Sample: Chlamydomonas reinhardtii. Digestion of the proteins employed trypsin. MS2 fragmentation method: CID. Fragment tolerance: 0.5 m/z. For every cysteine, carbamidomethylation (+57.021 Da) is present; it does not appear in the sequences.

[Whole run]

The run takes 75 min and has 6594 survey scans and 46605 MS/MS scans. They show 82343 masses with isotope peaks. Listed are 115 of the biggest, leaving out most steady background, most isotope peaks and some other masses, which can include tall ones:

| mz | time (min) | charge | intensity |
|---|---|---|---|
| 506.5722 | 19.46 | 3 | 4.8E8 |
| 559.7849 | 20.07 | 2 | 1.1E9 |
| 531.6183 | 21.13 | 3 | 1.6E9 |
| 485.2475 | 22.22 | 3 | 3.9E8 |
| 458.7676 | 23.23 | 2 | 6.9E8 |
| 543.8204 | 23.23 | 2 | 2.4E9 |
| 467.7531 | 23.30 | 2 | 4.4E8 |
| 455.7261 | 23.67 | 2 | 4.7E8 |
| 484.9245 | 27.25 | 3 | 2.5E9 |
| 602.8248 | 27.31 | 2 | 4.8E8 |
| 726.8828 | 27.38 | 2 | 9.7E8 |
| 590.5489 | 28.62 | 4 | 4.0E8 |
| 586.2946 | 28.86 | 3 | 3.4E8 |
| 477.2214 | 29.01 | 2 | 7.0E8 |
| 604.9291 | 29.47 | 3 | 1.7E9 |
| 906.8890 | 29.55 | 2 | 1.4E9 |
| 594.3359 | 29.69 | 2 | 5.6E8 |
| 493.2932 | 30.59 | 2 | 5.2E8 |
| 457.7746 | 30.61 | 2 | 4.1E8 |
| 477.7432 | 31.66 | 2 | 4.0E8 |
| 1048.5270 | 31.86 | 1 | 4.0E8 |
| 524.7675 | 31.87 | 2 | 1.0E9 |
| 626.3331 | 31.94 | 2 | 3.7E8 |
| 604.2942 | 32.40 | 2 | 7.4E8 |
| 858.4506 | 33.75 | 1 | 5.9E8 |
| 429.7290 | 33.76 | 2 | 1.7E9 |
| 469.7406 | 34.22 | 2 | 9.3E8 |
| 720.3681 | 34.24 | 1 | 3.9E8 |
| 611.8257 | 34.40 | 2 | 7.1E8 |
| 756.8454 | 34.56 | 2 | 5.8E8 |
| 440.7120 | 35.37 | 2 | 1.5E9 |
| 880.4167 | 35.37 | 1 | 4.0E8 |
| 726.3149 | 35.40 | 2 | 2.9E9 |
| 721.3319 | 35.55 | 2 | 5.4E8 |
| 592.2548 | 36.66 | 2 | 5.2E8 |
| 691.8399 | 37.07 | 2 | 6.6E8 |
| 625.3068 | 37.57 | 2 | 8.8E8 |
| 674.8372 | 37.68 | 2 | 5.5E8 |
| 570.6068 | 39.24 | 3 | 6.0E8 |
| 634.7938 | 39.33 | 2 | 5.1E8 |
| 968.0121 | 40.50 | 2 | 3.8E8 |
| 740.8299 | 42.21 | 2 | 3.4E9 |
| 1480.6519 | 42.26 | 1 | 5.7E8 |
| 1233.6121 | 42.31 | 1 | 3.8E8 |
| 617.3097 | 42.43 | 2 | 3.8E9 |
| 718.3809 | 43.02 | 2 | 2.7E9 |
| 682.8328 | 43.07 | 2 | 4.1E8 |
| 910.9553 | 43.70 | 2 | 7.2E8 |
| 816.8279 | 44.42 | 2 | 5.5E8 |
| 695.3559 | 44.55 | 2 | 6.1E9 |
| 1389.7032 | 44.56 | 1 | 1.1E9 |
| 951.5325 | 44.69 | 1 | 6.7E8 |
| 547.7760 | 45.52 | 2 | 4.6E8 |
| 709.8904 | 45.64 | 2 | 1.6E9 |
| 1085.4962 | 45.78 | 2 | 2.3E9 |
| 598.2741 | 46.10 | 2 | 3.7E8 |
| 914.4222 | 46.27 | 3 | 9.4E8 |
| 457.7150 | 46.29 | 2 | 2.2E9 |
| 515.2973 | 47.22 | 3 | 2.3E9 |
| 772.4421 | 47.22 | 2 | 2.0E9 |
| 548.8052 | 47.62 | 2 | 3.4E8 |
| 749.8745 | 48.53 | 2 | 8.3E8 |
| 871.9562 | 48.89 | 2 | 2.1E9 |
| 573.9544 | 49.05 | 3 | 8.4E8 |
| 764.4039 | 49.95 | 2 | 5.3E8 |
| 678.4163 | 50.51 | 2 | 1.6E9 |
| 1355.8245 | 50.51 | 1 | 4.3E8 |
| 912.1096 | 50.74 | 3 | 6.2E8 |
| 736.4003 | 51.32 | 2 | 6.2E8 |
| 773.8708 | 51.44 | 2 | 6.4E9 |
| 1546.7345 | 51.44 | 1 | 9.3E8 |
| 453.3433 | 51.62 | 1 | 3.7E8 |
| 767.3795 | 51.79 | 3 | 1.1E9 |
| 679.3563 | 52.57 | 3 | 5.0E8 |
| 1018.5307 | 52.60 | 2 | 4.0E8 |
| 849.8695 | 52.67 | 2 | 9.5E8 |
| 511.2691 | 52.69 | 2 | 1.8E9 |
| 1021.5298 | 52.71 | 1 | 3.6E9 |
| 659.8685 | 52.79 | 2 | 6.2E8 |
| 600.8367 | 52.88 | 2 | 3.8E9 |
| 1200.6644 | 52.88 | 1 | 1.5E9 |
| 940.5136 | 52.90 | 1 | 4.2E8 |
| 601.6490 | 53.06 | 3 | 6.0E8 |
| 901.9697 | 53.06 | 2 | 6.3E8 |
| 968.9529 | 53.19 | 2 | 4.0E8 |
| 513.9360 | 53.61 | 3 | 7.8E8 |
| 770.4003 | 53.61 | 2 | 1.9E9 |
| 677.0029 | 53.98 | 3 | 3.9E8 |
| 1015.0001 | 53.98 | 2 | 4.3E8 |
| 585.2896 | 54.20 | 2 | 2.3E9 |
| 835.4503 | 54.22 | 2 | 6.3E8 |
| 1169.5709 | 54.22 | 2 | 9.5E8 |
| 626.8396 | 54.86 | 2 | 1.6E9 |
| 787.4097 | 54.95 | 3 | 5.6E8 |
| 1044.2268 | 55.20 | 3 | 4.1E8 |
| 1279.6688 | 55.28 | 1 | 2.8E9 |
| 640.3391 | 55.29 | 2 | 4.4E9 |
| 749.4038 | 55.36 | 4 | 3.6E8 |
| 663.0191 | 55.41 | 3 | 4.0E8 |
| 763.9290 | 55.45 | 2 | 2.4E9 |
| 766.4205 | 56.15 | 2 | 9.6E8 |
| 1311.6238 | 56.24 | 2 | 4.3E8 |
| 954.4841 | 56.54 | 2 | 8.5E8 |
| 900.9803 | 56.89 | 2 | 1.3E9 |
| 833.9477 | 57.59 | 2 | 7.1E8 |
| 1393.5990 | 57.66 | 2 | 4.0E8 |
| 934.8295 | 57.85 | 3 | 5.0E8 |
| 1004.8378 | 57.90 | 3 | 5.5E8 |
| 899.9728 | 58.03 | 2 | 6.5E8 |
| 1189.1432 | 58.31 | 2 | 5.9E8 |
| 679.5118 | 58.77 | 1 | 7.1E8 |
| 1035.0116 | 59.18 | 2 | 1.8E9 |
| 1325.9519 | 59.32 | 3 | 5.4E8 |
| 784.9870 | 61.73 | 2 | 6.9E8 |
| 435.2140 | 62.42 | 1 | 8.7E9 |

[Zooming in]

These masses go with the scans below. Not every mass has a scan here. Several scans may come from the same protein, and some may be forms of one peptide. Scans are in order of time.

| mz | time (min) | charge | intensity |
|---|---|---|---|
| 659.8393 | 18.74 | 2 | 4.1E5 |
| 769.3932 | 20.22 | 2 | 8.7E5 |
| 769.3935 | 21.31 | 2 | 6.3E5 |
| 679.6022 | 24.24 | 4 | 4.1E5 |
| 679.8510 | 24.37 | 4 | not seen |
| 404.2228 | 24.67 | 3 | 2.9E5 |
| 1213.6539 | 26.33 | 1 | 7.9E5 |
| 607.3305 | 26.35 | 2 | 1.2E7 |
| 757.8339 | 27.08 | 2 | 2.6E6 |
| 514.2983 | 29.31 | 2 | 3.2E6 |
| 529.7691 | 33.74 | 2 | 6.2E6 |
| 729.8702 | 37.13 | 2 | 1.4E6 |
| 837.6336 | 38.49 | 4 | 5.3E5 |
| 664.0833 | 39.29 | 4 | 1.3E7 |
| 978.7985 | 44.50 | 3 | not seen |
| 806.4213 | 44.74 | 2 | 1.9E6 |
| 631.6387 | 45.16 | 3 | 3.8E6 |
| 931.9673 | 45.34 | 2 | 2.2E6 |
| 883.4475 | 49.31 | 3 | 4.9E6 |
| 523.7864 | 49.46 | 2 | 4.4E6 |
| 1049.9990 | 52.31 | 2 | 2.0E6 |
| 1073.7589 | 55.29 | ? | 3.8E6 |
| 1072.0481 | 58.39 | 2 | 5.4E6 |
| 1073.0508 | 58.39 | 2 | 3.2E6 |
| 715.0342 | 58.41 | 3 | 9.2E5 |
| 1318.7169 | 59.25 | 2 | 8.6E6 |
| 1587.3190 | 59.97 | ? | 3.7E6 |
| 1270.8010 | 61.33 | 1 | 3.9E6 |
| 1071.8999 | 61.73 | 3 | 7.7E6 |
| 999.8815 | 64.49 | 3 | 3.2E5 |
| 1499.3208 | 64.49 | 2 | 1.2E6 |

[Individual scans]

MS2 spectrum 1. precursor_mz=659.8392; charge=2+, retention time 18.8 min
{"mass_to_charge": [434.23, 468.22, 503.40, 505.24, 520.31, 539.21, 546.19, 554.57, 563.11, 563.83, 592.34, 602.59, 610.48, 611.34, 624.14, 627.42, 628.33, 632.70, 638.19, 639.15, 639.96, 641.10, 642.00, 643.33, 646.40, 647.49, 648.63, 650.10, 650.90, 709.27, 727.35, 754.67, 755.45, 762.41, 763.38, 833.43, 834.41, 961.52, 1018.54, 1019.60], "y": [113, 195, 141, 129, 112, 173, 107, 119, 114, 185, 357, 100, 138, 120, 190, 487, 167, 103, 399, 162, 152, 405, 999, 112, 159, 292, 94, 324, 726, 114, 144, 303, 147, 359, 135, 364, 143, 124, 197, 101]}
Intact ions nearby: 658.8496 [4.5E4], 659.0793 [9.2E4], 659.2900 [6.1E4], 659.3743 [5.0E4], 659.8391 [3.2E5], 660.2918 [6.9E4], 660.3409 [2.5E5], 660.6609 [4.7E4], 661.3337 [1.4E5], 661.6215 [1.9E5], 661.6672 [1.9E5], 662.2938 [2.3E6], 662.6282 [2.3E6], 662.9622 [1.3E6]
Peak identities: y4 at 434.23; b7-H2O at 468.22; y5 at 505.24; b8-H2O at 539.21; y6 at 592.34; prec-H2O^2+ at 650.90; b10-H2O at 709.27; b10 at 727.35; y8 at 762.41; y8 isotope at 763.38; y9 at 833.43; y9 isotope at 834.41; y11 at 961.52; y12 at 1018.54; y12 isotope at 1019.60
Possible peptides: {"AGTAGGAAVASAASTR": 0.98}
Source protein: Uncharacterized protein (CHLRE_12g522000v5, A0A2K3D457)

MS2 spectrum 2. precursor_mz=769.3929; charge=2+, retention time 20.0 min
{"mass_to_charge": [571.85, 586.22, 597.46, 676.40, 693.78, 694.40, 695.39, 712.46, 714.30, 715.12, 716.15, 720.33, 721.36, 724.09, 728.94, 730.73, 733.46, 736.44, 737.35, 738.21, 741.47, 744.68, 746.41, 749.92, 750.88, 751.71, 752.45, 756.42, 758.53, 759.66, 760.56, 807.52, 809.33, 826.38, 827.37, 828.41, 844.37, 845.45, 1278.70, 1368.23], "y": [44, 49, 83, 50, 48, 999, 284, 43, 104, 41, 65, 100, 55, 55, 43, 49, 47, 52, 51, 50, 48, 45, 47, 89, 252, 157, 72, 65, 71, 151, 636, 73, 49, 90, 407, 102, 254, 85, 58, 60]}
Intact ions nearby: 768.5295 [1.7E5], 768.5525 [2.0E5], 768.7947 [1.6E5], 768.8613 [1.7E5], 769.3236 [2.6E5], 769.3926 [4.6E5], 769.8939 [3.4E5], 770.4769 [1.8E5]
Peak identities: b5-NH3 at 586.22; y6 at 597.46; y7-H2O at 676.40; y7 at 694.40; y7 isotope at 695.39; b6-NH3 at 714.30; b6-NH3 isotope at 715.12; prec-H2O^2+ at 760.56; y8 at 807.52; b7-H2O at 826.38; b7-NH3 at 827.37; b7-NH3 isotope at 828.41; b7 at 844.37; b7 isotope at 845.45; y12 at 1278.70
Possible peptides: {"QMSQQQLPPPQAGK": 0.90}
Source protein: Uncharacterized protein (CHLRE_12g522000v5, A0A2K3D457)

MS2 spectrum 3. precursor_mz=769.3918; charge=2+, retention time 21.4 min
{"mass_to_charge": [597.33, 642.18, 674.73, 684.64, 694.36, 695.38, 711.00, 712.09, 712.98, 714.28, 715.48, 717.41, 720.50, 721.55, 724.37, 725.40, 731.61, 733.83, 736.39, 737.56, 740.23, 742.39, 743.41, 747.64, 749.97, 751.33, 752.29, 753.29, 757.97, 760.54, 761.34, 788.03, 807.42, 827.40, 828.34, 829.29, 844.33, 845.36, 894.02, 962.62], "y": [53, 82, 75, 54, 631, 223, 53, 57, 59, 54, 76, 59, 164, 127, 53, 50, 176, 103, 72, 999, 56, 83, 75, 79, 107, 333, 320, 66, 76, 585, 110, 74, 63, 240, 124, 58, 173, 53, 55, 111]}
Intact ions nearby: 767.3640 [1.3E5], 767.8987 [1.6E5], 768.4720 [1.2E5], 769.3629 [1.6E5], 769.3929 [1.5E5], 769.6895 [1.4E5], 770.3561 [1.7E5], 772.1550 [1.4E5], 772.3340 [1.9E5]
The same precursor as scan 2. The peaks in common include scan 2's b7, y6, y7 and y8.
Peak identities: y6 at 597.33; y7 at 694.36; y7 isotope at 695.38; b6-NH3 at 714.28; prec-H2O^2+ at 760.54; y8 at 807.42; b7-NH3 at 827.40; b7-NH3 isotope at 828.34; b7 at 844.33; b7 isotope at 845.36
Possible peptides: {"QMSQQQLPPPQAGK": 0.60, "something unlisted": 0.40}
Source protein: Uncharacterized protein (CHLRE_12g522000v5, A0A2K3D457), if the peptide is right

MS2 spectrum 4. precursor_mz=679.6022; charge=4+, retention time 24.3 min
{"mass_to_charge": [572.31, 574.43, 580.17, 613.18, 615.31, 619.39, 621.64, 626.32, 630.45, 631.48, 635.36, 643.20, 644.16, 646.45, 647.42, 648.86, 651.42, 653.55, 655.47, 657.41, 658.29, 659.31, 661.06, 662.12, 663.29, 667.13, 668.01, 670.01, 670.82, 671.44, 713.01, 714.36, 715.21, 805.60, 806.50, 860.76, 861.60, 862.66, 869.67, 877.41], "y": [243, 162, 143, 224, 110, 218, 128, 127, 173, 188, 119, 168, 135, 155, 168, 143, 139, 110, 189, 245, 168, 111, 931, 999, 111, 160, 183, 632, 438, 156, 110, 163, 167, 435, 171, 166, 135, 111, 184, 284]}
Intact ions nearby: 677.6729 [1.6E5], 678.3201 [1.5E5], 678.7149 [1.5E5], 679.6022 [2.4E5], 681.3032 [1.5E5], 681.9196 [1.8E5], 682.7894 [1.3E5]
Peak identities: y5 at 572.31; y12^2+ at 655.47; b6 at 657.41; y13^2+ at 713.01; b7 at 714.36; y15^2+ at 805.60; y16^2+ at 869.67; b8 at 877.41
Possible peptides: {"KANEDVGYVQGQDGKPVLKDPEQAK picked at isotope +2": 0.90}
Source protein: EML-like second beta-propeller domain-containing protein (CHLRE_06g303400v5, A0A2K3DR49)

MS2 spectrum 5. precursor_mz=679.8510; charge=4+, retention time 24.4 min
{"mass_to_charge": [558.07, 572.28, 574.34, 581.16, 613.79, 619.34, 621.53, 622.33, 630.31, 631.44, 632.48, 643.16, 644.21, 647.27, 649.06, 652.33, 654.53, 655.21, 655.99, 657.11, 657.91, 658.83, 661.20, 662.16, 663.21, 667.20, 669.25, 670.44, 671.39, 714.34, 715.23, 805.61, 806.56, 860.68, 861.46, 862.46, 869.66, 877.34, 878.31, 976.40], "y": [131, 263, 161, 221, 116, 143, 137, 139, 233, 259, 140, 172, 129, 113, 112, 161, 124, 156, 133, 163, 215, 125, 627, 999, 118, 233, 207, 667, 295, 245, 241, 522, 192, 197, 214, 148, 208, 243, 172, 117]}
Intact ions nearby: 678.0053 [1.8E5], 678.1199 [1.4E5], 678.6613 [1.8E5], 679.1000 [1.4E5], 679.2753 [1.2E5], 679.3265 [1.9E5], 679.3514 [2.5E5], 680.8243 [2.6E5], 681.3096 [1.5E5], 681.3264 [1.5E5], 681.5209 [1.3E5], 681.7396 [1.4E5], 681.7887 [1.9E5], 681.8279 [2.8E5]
Peak identities: b5 at 558.07; y5 at 572.28; b7 at 714.34; y15^2+ at 805.61; y16^2+ at 869.66; b8 at 877.34; b8 isotope at 878.31; b9 at 976.40
Possible peptides: {"KANEDVGYVQGQDGKPVLKDPEQAK picked at isotope +3": 0.85, "something unlisted": 0.15}
Source protein: EML-like second beta-propeller domain-containing protein (CHLRE_06g303400v5, A0A2K3DR49)

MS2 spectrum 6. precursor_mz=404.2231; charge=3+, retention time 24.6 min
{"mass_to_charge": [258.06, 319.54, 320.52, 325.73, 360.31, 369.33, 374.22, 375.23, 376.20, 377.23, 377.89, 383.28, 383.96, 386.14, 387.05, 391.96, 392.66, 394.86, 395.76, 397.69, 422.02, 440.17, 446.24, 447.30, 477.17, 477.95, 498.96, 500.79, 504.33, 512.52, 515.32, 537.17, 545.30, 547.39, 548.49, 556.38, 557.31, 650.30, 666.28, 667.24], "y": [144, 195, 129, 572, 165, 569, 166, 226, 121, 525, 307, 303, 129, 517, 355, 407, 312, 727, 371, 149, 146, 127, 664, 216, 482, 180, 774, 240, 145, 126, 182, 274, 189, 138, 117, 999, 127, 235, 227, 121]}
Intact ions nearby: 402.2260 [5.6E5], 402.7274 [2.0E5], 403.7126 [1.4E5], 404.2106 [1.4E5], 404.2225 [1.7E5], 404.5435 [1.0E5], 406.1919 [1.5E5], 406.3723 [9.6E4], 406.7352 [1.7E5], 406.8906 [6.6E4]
Peak identities: y3 at 375.23; b7^2+ at 383.28; y4 at 446.24; y4 isotope at 447.30; y5 at 545.30; y10^2+ at 556.38; b6 at 666.28; b6 isotope at 667.24
Possible peptides: {"VSQHDVVASLR": 0.65, "something unlisted": 0.35}
Source protein: DRBM domain-containing protein (CHLRE_05g232004v5, A0A2K3DRX8), if the peptide is right

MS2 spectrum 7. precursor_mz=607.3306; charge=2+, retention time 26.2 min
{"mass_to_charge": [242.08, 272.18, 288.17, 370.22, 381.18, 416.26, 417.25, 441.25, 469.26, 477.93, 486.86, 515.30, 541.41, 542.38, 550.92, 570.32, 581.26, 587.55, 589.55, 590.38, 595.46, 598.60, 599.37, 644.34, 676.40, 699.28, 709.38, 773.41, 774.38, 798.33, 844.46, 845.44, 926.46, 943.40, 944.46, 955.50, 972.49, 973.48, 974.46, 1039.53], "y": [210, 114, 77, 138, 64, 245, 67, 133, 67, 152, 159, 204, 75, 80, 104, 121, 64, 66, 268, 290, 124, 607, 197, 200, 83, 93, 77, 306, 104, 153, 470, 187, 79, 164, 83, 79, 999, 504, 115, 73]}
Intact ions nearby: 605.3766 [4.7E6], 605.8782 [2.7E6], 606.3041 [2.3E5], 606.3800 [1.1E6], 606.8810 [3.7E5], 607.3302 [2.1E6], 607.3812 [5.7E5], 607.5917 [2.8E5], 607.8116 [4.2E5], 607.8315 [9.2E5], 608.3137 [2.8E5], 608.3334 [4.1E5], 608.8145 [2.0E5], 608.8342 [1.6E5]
Peak identities: b2 at 242.08; y2 at 288.17; b3 at 370.22; y3 at 416.26; y3 isotope at 417.25; b4 at 441.25; y8-H2O^2+ at 477.93; y8^2+ at 486.86; y4 at 515.30; y9^2+ at 550.92; b5 at 570.32; prec-H2O^2+ at 598.60; y5 at 644.34; b6 at 699.28; y6 at 773.41; y6 isotope at 774.38; b7 at 798.33; y7 at 844.46; y7 isotope at 845.44; b8 at 926.46; y8-NH3 at 955.50; y8 at 972.49; y8 isotope at 973.48; b9 at 1039.53
Possible peptides: {"LQQAEEVQLR": 0.99}
Source protein: Uncharacterized protein (CHLRE_12g522000v5, A0A2K3D457)

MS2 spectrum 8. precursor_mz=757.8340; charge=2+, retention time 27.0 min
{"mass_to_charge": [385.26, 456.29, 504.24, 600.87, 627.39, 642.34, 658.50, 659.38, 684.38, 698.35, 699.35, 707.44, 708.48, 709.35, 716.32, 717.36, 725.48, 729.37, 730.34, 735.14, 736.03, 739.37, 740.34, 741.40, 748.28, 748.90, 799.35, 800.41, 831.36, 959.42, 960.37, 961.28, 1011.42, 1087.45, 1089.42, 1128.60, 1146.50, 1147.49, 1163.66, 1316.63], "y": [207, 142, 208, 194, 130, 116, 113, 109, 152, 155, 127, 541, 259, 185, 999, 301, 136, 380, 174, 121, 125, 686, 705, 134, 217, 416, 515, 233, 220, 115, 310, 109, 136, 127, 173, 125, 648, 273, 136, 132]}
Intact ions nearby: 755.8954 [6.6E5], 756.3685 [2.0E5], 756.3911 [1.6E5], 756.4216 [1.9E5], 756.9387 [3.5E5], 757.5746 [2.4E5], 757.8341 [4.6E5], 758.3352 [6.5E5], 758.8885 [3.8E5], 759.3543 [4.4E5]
Peak identities: y4 at 504.24; b7 at 684.38; y6-H2O or y13-H2O^2+ at 698.35; y13^2+ at 707.44; y6 at 716.32; y6 isotope at 717.36; prec-H2O^2+ at 748.90; b8 at 799.35; b8 isotope at 800.41; y7 at 831.36; y8 at 960.37; y8 isotope at 961.28; b10 at 1011.42; y9 at 1089.42; y10 at 1146.50; y10 isotope at 1147.49; y12 at 1316.63
Possible peptides: {"TPGLGEEDPDAEER": 0.99}
Source protein: Uncharacterized protein (CHLRE_12g522000v5, A0A2K3D457)

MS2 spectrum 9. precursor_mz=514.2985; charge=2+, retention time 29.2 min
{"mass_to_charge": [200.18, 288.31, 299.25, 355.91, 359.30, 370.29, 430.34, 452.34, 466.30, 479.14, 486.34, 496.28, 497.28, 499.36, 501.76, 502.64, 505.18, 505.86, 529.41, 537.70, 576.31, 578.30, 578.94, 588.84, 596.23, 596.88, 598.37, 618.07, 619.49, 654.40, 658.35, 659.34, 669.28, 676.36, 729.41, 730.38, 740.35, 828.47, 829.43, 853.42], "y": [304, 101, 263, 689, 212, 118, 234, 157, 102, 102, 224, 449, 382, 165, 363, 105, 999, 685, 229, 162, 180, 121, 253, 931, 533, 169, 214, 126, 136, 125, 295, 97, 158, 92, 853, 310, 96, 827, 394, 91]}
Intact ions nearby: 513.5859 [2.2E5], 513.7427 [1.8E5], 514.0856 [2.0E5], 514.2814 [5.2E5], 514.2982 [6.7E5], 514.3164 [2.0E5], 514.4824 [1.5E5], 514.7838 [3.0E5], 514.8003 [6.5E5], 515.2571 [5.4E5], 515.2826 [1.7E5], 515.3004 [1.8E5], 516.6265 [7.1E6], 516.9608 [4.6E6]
Peak identities: b2 at 200.18; y2 at 288.31; b3 at 299.25; y3 at 359.30; b4 at 370.29; y4 at 430.34; b5 at 499.36; prec-H2O^2+ at 505.18; y5 at 529.41; b6 at 598.37; y6 at 658.35; y6 isotope at 659.34; b7 at 669.28; y7 at 729.41; y7 isotope at 730.38; b8 at 740.35; y8 at 828.47; y8 isotope at 829.43; b9 at 853.42
Possible peptides: {"AQVAEVAALR": 0.99}
Source protein: Uncharacterized protein (CHLRE_12g522000v5, A0A2K3D457)

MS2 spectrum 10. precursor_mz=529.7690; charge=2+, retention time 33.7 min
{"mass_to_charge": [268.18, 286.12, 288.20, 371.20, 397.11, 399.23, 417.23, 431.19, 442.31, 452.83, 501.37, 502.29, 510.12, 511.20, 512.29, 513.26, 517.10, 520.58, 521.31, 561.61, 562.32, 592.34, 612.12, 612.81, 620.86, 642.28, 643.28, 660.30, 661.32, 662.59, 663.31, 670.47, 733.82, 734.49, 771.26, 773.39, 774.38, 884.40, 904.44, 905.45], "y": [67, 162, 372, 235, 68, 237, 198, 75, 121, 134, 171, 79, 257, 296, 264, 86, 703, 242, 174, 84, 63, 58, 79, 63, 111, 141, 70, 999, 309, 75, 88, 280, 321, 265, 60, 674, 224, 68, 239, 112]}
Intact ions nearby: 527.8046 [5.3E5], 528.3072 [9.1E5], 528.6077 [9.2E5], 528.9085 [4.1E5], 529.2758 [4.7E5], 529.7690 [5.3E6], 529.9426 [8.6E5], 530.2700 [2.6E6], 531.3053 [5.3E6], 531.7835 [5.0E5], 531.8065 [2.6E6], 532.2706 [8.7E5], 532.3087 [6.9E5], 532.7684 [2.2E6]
Peak identities: b3-H2O at 268.18; b3 at 286.12; y2 at 288.20; a4 at 371.20; b4 at 399.23; y3 at 417.23; y7^2+ at 452.83; y8^2+ at 501.37; prec-H2O^2+ at 520.58; b6 at 642.28; y5 at 660.30; y5 isotope at 661.32; b7 at 771.26; y6 at 773.39; y6 isotope at 774.38; b8 at 884.40; y7 at 904.44; y7 isotope at 905.45
Possible peptides: {"GPMLQDELR": 0.99}
Source protein: Uncharacterized protein (CHLRE_12g522000v5, A0A2K3D457)

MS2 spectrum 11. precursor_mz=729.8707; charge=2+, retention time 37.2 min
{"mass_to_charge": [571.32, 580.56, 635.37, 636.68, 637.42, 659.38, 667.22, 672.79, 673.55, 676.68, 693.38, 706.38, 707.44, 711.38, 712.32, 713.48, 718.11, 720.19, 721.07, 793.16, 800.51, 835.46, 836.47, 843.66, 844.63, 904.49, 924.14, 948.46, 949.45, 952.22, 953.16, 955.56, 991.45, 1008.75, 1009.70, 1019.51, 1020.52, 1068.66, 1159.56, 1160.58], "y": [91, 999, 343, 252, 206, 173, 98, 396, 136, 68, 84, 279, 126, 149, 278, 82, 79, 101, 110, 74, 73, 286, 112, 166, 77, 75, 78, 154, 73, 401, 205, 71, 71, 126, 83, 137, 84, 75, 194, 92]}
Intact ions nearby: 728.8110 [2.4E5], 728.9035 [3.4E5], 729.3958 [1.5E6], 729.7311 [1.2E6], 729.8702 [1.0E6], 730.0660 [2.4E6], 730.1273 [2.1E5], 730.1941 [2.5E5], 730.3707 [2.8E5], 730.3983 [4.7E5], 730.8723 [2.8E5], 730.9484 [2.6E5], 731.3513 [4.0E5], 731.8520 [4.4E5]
Peak identities: y11^2+ at 580.56; y5 at 659.38; prec-H2O^2+ at 721.07; b9 at 800.51; y8 at 904.49; y9 at 991.45; y11 at 1159.56; y11 isotope at 1160.58
Possible peptides: {"SVLPASGSTPSNWR": 0.90}
Source protein: Uncharacterized protein (CHLRE_16g655050v5, A0A2K3CT42)

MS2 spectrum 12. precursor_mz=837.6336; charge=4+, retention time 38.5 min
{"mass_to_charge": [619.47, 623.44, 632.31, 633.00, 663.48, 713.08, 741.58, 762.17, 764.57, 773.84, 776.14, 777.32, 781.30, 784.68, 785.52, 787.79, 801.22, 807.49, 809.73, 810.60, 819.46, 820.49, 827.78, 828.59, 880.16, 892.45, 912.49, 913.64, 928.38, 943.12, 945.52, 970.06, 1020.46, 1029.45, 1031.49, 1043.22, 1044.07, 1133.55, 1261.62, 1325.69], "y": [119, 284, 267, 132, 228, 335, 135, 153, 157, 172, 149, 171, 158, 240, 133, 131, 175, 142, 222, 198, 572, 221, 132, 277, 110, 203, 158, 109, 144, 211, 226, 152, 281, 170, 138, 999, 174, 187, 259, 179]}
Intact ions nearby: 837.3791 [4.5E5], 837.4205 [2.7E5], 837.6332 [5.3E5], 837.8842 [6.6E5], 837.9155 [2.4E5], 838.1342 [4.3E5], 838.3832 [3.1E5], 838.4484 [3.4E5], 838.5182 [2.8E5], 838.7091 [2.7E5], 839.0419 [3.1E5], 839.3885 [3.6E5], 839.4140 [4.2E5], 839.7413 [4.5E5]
Peak identities: y12^2+ at 632.31; b21^3+ at 773.84; y8 at 781.30; y15^2+ at 809.73; y9 at 928.38; y10 at 1029.45; b19^2+ at 1043.22
Possible peptides: {"VLVEGHEDDLDEVAAHPEEPHTFATACSSGK": 0.90}
Source protein: EML-like second beta-propeller domain-containing protein (CHLRE_06g303400v5, A0A2K3DR49)

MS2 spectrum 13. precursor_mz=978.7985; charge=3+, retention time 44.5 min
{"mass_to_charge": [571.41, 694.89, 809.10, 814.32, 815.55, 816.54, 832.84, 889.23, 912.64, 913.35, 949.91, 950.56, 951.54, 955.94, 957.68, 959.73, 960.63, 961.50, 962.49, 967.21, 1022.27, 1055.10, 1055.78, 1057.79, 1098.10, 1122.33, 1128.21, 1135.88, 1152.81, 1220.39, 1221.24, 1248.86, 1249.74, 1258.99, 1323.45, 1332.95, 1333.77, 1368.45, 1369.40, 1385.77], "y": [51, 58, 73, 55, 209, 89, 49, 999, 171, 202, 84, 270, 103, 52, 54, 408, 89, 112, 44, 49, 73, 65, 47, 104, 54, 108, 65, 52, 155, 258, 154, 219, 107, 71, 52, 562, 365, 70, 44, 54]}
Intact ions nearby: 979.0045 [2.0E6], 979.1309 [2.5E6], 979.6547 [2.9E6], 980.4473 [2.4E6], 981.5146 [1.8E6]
Peak identities: y26^3+ at 832.84; y28^3+ at 889.23; y29^3+ at 912.64; y20^2+ at 957.68; b22^2+ at 967.21; y22^2+ at 1057.79; y23^2+ at 1122.33; b26^2+ at 1152.81; y25^2+ at 1220.39; y26^2+ at 1248.86; y28^2+ at 1332.95; y29^2+ at 1368.45
Possible peptides: {"QAAPAGPVEAEGQAAAAAISNGGADKDDEPR": 0.90}
Source protein: Uncharacterized protein (CHLRE_12g522000v5, A0A2K3D457)

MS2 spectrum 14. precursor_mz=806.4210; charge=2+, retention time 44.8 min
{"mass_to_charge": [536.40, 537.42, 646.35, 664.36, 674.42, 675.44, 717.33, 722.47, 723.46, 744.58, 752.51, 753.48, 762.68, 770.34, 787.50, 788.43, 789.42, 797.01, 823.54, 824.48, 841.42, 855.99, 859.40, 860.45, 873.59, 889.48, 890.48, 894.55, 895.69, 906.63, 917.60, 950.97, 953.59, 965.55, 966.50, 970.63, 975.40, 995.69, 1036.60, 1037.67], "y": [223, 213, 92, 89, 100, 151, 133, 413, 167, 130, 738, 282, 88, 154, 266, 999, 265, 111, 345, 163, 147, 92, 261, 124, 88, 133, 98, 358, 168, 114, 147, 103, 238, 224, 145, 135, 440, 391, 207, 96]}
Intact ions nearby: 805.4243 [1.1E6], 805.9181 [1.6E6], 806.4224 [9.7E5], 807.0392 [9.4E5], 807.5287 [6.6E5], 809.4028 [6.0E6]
Peak identities: b7 at 646.35; b8 at 717.33; y8 at 752.51; y8 isotope at 753.48; y17^2+ at 762.68; b9-H2O at 770.34; b9 at 788.43; b9 isotope at 789.42; prec-H2O^2+ at 797.01; y9 at 823.54; y9 isotope at 824.48; b10-H2O at 841.42; b10 at 859.40; b10 isotope at 860.45; y10 at 894.55; y10 isotope at 895.69; y11 at 965.55; y11 isotope at 966.50; y12 at 1036.60; y12 isotope at 1037.67
Possible peptides: {"SPFDGAAAAAPAGPLAAR picked at isotope +1": 0.90}
Source protein: Uncharacterized protein (CHLRE_12g522000v5, A0A2K3D457)

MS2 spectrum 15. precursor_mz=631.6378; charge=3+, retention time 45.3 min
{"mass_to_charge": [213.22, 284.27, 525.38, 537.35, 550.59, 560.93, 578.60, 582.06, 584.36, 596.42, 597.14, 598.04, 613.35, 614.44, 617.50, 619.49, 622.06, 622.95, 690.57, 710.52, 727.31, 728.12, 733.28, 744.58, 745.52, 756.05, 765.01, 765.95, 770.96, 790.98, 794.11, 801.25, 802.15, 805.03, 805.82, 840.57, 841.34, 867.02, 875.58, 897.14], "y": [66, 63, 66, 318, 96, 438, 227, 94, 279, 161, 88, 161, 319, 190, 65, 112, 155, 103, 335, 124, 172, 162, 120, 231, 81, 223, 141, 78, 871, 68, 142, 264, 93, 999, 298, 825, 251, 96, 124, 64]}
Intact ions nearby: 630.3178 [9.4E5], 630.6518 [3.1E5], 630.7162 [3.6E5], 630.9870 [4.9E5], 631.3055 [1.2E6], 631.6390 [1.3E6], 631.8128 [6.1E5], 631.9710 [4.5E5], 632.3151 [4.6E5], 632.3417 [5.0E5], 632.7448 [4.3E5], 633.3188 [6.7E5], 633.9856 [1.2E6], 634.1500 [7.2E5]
Peak identities: -
Possible peptides: none found

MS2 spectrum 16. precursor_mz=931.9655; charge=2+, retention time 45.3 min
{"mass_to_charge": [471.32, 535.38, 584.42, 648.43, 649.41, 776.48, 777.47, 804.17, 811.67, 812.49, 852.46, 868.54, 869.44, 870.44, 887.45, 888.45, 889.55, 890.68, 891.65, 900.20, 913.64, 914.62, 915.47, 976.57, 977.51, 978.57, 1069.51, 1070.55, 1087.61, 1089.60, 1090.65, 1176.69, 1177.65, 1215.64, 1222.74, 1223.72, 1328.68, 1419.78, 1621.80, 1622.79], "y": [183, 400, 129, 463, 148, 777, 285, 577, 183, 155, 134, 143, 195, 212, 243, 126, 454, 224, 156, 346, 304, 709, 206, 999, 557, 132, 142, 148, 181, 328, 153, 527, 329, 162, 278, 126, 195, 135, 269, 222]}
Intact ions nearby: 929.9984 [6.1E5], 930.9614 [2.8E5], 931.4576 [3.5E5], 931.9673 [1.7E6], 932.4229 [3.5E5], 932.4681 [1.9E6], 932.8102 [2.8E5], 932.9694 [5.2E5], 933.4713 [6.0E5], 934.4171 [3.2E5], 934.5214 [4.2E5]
Peak identities: y4 at 535.38; y5 at 648.43; y5 isotope at 649.41; y6 at 776.48; y6 isotope at 777.47; y14^2+ at 811.67; b8-H2O at 869.44; b8-NH3 at 870.44; b8 at 887.45; b8 isotope at 888.45; y7 at 889.55; y7 isotope at 890.68; y8 at 976.57; y8 isotope at 977.51; b10-H2O at 1069.51; b10-NH3 at 1070.55; b10 at 1087.61; y9 at 1089.60; y9 isotope at 1090.65; y10 at 1176.69; y10 isotope at 1177.65; b11 at 1215.64; b12 at 1328.68; y12 at 1419.78; y14 at 1621.80; y14 isotope at 1622.79
Possible peptides: {"LQSDNESLSLQLNVM(+15.99)R": 0.99}
Source protein: Uncharacterized protein (CHLRE_12g522000v5, A0A2K3D457)

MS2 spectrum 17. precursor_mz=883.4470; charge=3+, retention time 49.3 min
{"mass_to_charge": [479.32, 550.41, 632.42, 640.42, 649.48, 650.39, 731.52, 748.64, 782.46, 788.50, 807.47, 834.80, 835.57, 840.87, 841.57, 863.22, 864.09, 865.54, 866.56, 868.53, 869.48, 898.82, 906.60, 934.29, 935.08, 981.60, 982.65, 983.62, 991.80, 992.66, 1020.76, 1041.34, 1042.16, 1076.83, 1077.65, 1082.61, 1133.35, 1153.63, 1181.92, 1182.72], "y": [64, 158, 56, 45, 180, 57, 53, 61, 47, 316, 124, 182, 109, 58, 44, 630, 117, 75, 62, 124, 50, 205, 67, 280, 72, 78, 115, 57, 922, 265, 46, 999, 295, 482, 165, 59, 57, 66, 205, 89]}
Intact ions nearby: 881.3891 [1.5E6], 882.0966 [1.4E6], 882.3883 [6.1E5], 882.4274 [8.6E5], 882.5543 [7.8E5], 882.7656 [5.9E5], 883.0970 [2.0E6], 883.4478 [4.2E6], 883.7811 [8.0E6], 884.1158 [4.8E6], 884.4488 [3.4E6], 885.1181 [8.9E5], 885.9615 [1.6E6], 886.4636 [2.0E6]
Peak identities: b6-H2O at 479.32; b7-H2O at 550.41; y5 at 632.42; b8-H2O at 649.48; b8-H2O isotope at 650.39; y6 at 731.52; b9 at 782.46; y24^3+ at 788.50; y25^3+ at 807.47; y16^2+ or b20^2+ at 834.80; y17^2+ at 863.22; y7 at 868.53; y7 isotope at 869.48; y18^2+ at 898.82; b11-H2O at 906.60; y19^2+ at 934.29; y20-H2O^2+ at 982.65; y20^2+ at 991.80; y21^2+ at 1041.34; y22^2+ at 1076.83; y9 at 1082.61; y23^2+ at 1133.35; y24^2+ at 1181.92
Possible peptides: {"AGTGPLAVDAAGGDAEAAATLHVESQLR": 0.99}
Source protein: Uncharacterized protein (CHLRE_12g522000v5, A0A2K3D457)

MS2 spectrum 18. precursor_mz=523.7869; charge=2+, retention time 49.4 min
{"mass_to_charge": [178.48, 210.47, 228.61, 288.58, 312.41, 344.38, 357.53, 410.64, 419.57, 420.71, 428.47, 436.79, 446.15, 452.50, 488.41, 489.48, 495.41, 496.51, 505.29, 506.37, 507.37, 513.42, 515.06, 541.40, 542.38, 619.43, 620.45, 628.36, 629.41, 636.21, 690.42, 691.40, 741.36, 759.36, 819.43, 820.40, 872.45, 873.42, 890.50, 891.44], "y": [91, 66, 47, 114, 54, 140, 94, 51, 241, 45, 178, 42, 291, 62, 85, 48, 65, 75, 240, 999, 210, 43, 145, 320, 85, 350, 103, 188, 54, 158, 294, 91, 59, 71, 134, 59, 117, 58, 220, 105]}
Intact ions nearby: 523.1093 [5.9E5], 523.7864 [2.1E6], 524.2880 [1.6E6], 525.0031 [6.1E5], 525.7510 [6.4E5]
Peak identities: y7^2+ at 410.64; b5 at 428.47; y8^2+ at 446.15; y4-H2O at 488.41; y9^2+ at 495.41; y4 at 506.37; y4 isotope at 507.37; a6 at 513.42; prec-H2O^2+ at 515.06; b6 at 541.40; b6 isotope at 542.38; y5 at 619.43; y5 isotope at 620.45; b7 at 628.36; b7 isotope at 629.41; y6 at 690.42; y6 isotope at 691.40; b8-H2O at 741.36; b8 at 759.36; y7 at 819.43; y7 isotope at 820.40; b9 at 872.45; b9 isotope at 873.42; y8 at 890.50; y8 isotope at 891.44
Possible peptides: {"GVAEALSMLR": 0.99}
Source protein: Uncharacterized protein (CHLRE_12g522000v5, A0A2K3D457)

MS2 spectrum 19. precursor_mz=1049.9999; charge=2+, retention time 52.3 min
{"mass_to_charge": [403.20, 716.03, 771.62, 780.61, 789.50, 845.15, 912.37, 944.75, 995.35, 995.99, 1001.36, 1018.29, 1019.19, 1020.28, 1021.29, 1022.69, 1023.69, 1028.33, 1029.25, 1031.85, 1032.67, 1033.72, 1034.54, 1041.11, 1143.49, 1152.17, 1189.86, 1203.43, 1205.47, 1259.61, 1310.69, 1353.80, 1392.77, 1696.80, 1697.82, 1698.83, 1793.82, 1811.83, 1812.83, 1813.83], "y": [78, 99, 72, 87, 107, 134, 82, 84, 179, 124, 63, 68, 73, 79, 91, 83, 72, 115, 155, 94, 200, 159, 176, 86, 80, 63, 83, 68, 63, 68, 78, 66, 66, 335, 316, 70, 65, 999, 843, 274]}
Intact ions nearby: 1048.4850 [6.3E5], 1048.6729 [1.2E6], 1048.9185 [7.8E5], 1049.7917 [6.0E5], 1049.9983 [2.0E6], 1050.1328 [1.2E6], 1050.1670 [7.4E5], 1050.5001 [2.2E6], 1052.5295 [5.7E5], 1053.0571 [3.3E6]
Peak identities: y3 at 403.20; y12^2+ at 716.03; y13^2+ at 780.61; y7 at 789.50; y14^2+ at 845.15; b8 at 912.37; prec-H2O^2+ at 1041.11; b11 at 1310.69; b15 at 1696.80; b15 isotope at 1697.82; b16-H2O at 1793.82; b16 at 1811.83; b16 isotope at 1812.83
Possible peptides: {"(-17.03)-QGLEEENEELRGTIDDLR": 0.90}
Source protein: Uncharacterized protein (CHLRE_12g522000v5, A0A2K3D457)

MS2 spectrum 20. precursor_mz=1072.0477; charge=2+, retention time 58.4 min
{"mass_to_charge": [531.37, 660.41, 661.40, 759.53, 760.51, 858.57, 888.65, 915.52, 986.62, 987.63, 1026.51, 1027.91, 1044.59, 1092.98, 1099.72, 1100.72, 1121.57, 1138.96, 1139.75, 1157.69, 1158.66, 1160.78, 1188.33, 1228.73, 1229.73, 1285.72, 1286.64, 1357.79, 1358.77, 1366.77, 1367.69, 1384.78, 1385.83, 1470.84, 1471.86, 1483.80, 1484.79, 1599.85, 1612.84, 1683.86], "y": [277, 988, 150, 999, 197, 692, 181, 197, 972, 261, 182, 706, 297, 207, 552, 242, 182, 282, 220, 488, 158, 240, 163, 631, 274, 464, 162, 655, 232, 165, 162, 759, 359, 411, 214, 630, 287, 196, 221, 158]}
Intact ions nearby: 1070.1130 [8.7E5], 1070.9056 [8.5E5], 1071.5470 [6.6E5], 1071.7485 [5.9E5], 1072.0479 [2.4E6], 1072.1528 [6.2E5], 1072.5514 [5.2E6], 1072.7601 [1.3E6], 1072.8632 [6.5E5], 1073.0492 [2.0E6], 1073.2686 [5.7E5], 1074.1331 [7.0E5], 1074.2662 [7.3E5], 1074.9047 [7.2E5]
Peak identities: y5 at 531.37; y6 at 660.41; y6 isotope at 661.40; y7 at 759.53; y7 isotope at 760.51; y8 at 858.57; b8 at 915.52; y9 at 986.62; y9 isotope at 987.63; b9-H2O at 1026.51; b9 at 1044.59; y10 at 1099.72; y10 isotope at 1100.72; b10 at 1157.69; b10 isotope at 1158.66; y11 at 1228.73; y11 isotope at 1229.73; b11 at 1285.72; b11 isotope at 1286.64; y12 at 1357.79; y12 isotope at 1358.77; b12-H2O at 1366.77; b12-H2O isotope at 1367.69; b12 at 1384.78; b12 isotope at 1385.83; y13 at 1470.84; y13 isotope at 1471.86; b13 at 1483.80; b13 isotope at 1484.79; y14 at 1599.85; b14 at 1612.84; b15 at 1683.86
Possible peptides: {"SSLQQELEELQVVEADVAR": 0.99}
Source protein: Uncharacterized protein (CHLRE_12g522000v5, A0A2K3D457)

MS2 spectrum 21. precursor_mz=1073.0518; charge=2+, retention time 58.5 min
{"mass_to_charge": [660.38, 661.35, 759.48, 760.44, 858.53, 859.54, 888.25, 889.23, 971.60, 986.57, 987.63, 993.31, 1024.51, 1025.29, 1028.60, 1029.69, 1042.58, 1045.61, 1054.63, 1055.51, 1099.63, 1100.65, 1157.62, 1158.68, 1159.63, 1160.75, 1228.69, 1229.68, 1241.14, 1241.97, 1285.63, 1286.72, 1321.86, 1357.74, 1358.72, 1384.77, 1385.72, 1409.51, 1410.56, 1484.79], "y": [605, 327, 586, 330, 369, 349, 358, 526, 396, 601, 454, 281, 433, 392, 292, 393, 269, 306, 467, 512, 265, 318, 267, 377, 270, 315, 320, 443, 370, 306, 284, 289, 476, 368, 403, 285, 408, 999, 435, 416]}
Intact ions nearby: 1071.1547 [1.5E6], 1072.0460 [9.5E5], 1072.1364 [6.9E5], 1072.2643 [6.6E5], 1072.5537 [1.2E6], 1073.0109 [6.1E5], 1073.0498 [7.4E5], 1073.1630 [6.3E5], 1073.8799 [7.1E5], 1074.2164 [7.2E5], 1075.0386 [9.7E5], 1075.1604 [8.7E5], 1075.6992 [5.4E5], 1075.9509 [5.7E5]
Peak identities: y6 at 660.38; y6 isotope at 661.35; y7 at 759.48; y7 isotope at 760.44; y8 at 858.53; y9 at 986.57; y9 isotope at 987.63; y18^2+ at 1028.60; y10 at 1099.63; b10 at 1157.62; y11 at 1228.69; b11 at 1285.63; b11 isotope at 1286.72; y12 at 1357.74; b12 at 1384.77
Possible peptides: {"SSLQQELEELQVVEADVAR picked at isotope +2": 0.90}
Source protein: Uncharacterized protein (CHLRE_12g522000v5, A0A2K3D457)

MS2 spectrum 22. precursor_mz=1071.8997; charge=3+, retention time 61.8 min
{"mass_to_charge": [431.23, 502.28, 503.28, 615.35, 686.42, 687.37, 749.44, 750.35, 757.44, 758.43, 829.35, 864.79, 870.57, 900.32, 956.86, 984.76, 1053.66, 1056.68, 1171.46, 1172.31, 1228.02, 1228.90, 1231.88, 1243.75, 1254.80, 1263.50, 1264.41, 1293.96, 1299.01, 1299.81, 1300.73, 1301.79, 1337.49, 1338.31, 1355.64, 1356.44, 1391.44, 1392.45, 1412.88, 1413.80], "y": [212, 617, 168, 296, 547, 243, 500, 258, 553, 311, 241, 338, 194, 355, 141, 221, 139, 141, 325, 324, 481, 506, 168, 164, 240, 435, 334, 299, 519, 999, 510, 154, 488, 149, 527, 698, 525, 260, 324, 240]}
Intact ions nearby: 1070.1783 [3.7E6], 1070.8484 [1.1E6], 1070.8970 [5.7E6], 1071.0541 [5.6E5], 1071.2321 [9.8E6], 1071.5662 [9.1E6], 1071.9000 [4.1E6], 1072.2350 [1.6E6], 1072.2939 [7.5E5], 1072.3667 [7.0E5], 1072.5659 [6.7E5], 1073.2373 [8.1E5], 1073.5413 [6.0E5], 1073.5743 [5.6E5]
Peak identities: y3 at 431.23; y4 at 502.28; y4 isotope at 503.28; y5 at 615.35; y6 at 686.42; y6 isotope at 687.37; b7 at 749.44; b7 isotope at 750.35; y7 at 757.44; y7 isotope at 758.43; b17^2+ at 829.35; b18^2+ at 864.79; y8 at 870.57; b19^2+ at 900.32; b20^2+ at 956.86; y10 at 1056.68; b25^2+ at 1171.46; b26^2+ at 1228.02; b27-H2O^2+ at 1254.80; b27^2+ at 1263.50; b28^2+ at 1299.01; y28^2+ at 1337.49; b29^2+ at 1355.64; b30^2+ at 1391.44; y14 at 1412.88; y14 isotope at 1413.80
Possible peptides: {"LEPQAPLPSDPN(+0.98)AAALAAALGDADAIAAIAQQR picked at isotope +2": 0.70, "LEPQ(+0.98)APLPSDPNAAALAAALGDADAIAAIAQQR picked at isotope +2": 0.15, "something unlisted": 0.15}
Source protein: Uncharacterized protein (CHLRE_12g522000v5, A0A2K3D457)

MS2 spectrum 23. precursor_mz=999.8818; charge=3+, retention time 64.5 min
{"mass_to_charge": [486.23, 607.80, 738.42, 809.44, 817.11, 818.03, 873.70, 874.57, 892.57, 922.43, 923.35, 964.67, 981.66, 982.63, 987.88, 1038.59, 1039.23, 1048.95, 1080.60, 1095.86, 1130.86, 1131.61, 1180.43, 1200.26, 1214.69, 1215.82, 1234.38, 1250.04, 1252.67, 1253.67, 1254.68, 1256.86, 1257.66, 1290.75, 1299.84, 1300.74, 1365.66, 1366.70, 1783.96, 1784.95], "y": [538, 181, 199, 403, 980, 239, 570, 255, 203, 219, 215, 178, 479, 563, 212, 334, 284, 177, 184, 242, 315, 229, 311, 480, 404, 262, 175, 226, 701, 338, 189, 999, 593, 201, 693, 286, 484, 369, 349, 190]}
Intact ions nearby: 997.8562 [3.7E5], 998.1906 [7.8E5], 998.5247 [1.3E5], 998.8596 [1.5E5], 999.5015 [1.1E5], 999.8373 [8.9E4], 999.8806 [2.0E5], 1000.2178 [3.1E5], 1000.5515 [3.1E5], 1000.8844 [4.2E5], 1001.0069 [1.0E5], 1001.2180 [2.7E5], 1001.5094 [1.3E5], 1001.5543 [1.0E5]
Peak identities: y4 at 486.23; y10^2+ at 607.80; b7 at 738.42; b8 at 809.44; y14^2+ at 817.11; y15^2+ at 873.70; b17^2+ at 892.57; b9 at 922.43; y18^2+ at 1038.59; y20^2+ at 1130.86; y21^2+ at 1180.43; b22^2+ at 1200.26; y10 at 1214.69; y10 isotope at 1215.82; b12 at 1252.67; b12 isotope at 1253.67; b23^2+ at 1256.86; b13 at 1365.66; b13 isotope at 1366.70; b17 at 1783.96; b17 isotope at 1784.95
Possible peptides: {"(-17.03)-QVEAEVVALSNEIPHLAPYLELLPTLR": 0.90}
Source protein: Uncharacterized protein (CHLRE_12g522000v5, A0A2K3D457)

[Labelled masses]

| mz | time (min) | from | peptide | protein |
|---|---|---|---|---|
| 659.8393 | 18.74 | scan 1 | AGTAGGAAVASAASTR | Uncharacterized protein (A0A2K3D457) |
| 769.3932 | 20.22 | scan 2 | QMSQQQLPPPQAGK | Uncharacterized protein (A0A2K3D457) |
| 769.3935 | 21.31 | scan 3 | QMSQQQLPPPQAGK (uncertain) | Uncharacterized protein (A0A2K3D457), if the peptide is right |
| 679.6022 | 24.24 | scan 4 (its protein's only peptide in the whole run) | KANEDVGYVQGQDGKPVLKDPEQAK picked at isotope +2 | EML-like second beta-propeller domain-containing protein (A0A2K3DR49) (rests on one peptide) |
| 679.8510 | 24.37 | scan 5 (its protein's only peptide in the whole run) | KANEDVGYVQGQDGKPVLKDPEQAK picked at isotope +3 | EML-like second beta-propeller domain-containing protein (A0A2K3DR49) (rests on one peptide) |
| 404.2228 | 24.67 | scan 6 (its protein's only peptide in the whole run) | VSQHDVVASLR (uncertain) | DRBM domain-containing protein (A0A2K3DRX8), if the peptide is right (rests on one peptide) |
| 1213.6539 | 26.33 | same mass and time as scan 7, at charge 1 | LQQAEEVQLR | Uncharacterized protein (A0A2K3D457) |
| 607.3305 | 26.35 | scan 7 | LQQAEEVQLR | Uncharacterized protein (A0A2K3D457) |
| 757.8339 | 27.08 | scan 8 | TPGLGEEDPDAEER | Uncharacterized protein (A0A2K3D457) |
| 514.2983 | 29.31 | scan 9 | AQVAEVAALR | Uncharacterized protein (A0A2K3D457) |
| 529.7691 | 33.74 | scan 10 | GPMLQDELR | Uncharacterized protein (A0A2K3D457) |
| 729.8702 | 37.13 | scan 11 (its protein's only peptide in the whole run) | SVLPASGSTPSNWR | Uncharacterized protein (A0A2K3CT42) (rests on one peptide) |
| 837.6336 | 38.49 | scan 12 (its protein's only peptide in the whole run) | VLVEGHEDDLDEVAAHPEEPHTFATACSSGK | EML-like second beta-propeller domain-containing protein (A0A2K3DR49) (rests on one peptide) |
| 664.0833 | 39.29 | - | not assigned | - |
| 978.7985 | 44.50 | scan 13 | QAAPAGPVEAEGQAAAAAISNGGADKDDEPR | Uncharacterized protein (A0A2K3D457) |
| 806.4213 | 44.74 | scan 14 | SPFDGAAAAAPAGPLAAR picked at isotope +1 | Uncharacterized protein (A0A2K3D457) |
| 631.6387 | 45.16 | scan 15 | not assigned | - |
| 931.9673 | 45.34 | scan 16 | LQSDNESLSLQLNVM(+15.99)R | Uncharacterized protein (A0A2K3D457) |
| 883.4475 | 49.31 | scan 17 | AGTGPLAVDAAGGDAEAAATLHVESQLR | Uncharacterized protein (A0A2K3D457) |
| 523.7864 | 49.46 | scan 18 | GVAEALSMLR | Uncharacterized protein (A0A2K3D457) |
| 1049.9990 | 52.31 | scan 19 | (-17.03)-QGLEEENEELRGTIDDLR | Uncharacterized protein (A0A2K3D457) |
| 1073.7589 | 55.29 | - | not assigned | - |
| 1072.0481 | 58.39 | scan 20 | SSLQQELEELQVVEADVAR | Uncharacterized protein (A0A2K3D457) |
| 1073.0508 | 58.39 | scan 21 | SSLQQELEELQVVEADVAR picked at isotope +2 | Uncharacterized protein (A0A2K3D457) |
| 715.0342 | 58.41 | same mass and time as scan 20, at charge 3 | SSLQQELEELQVVEADVAR | Uncharacterized protein (A0A2K3D457) |
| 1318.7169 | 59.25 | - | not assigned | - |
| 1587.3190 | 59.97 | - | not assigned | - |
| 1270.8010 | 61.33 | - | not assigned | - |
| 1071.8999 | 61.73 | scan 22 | LEPQAPLPSDPN(+0.98)AAALAAALGDADAIAAIAQQR picked at isotope +2 (uncertain) | Uncharacterized protein (A0A2K3D457) |
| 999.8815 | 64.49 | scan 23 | (-17.03)-QVEAEVVALSNEIPHLAPYLELLPTLR | Uncharacterized protein (A0A2K3D457) |
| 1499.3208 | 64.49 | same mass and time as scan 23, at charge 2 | (-17.03)-QVEAEVVALSNEIPHLAPYLELLPTLR | Uncharacterized protein (A0A2K3D457) |

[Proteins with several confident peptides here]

- Scans 1, 2, 7, 8, 9, 10, 13, 14, 16, 17, 18, 19, 20, 21, 22 and 23: 15 peptides of Uncharacterized protein (CHLRE_12g522000v5, A0A2K3D457). These scans cover residues 1145-1153, 1162-1171, 1194-1207, 1210-1227, 1262-1280, 1378-1410, 1422-1431, 1439-1465, 1481-1496, 1510-1539, 1547-1577, 1585-1612, 1626-1643 and 1658-1667 of its 1679 residues. Scan 3 may belong here too.
- Scans 4, 5 and 12: 2 peptides of EML-like second beta-propeller domain-containing protein (CHLRE_06g303400v5, A0A2K3DR49). These scans cover residues 1115-1145 and 1468-1492 of its 1749 residues.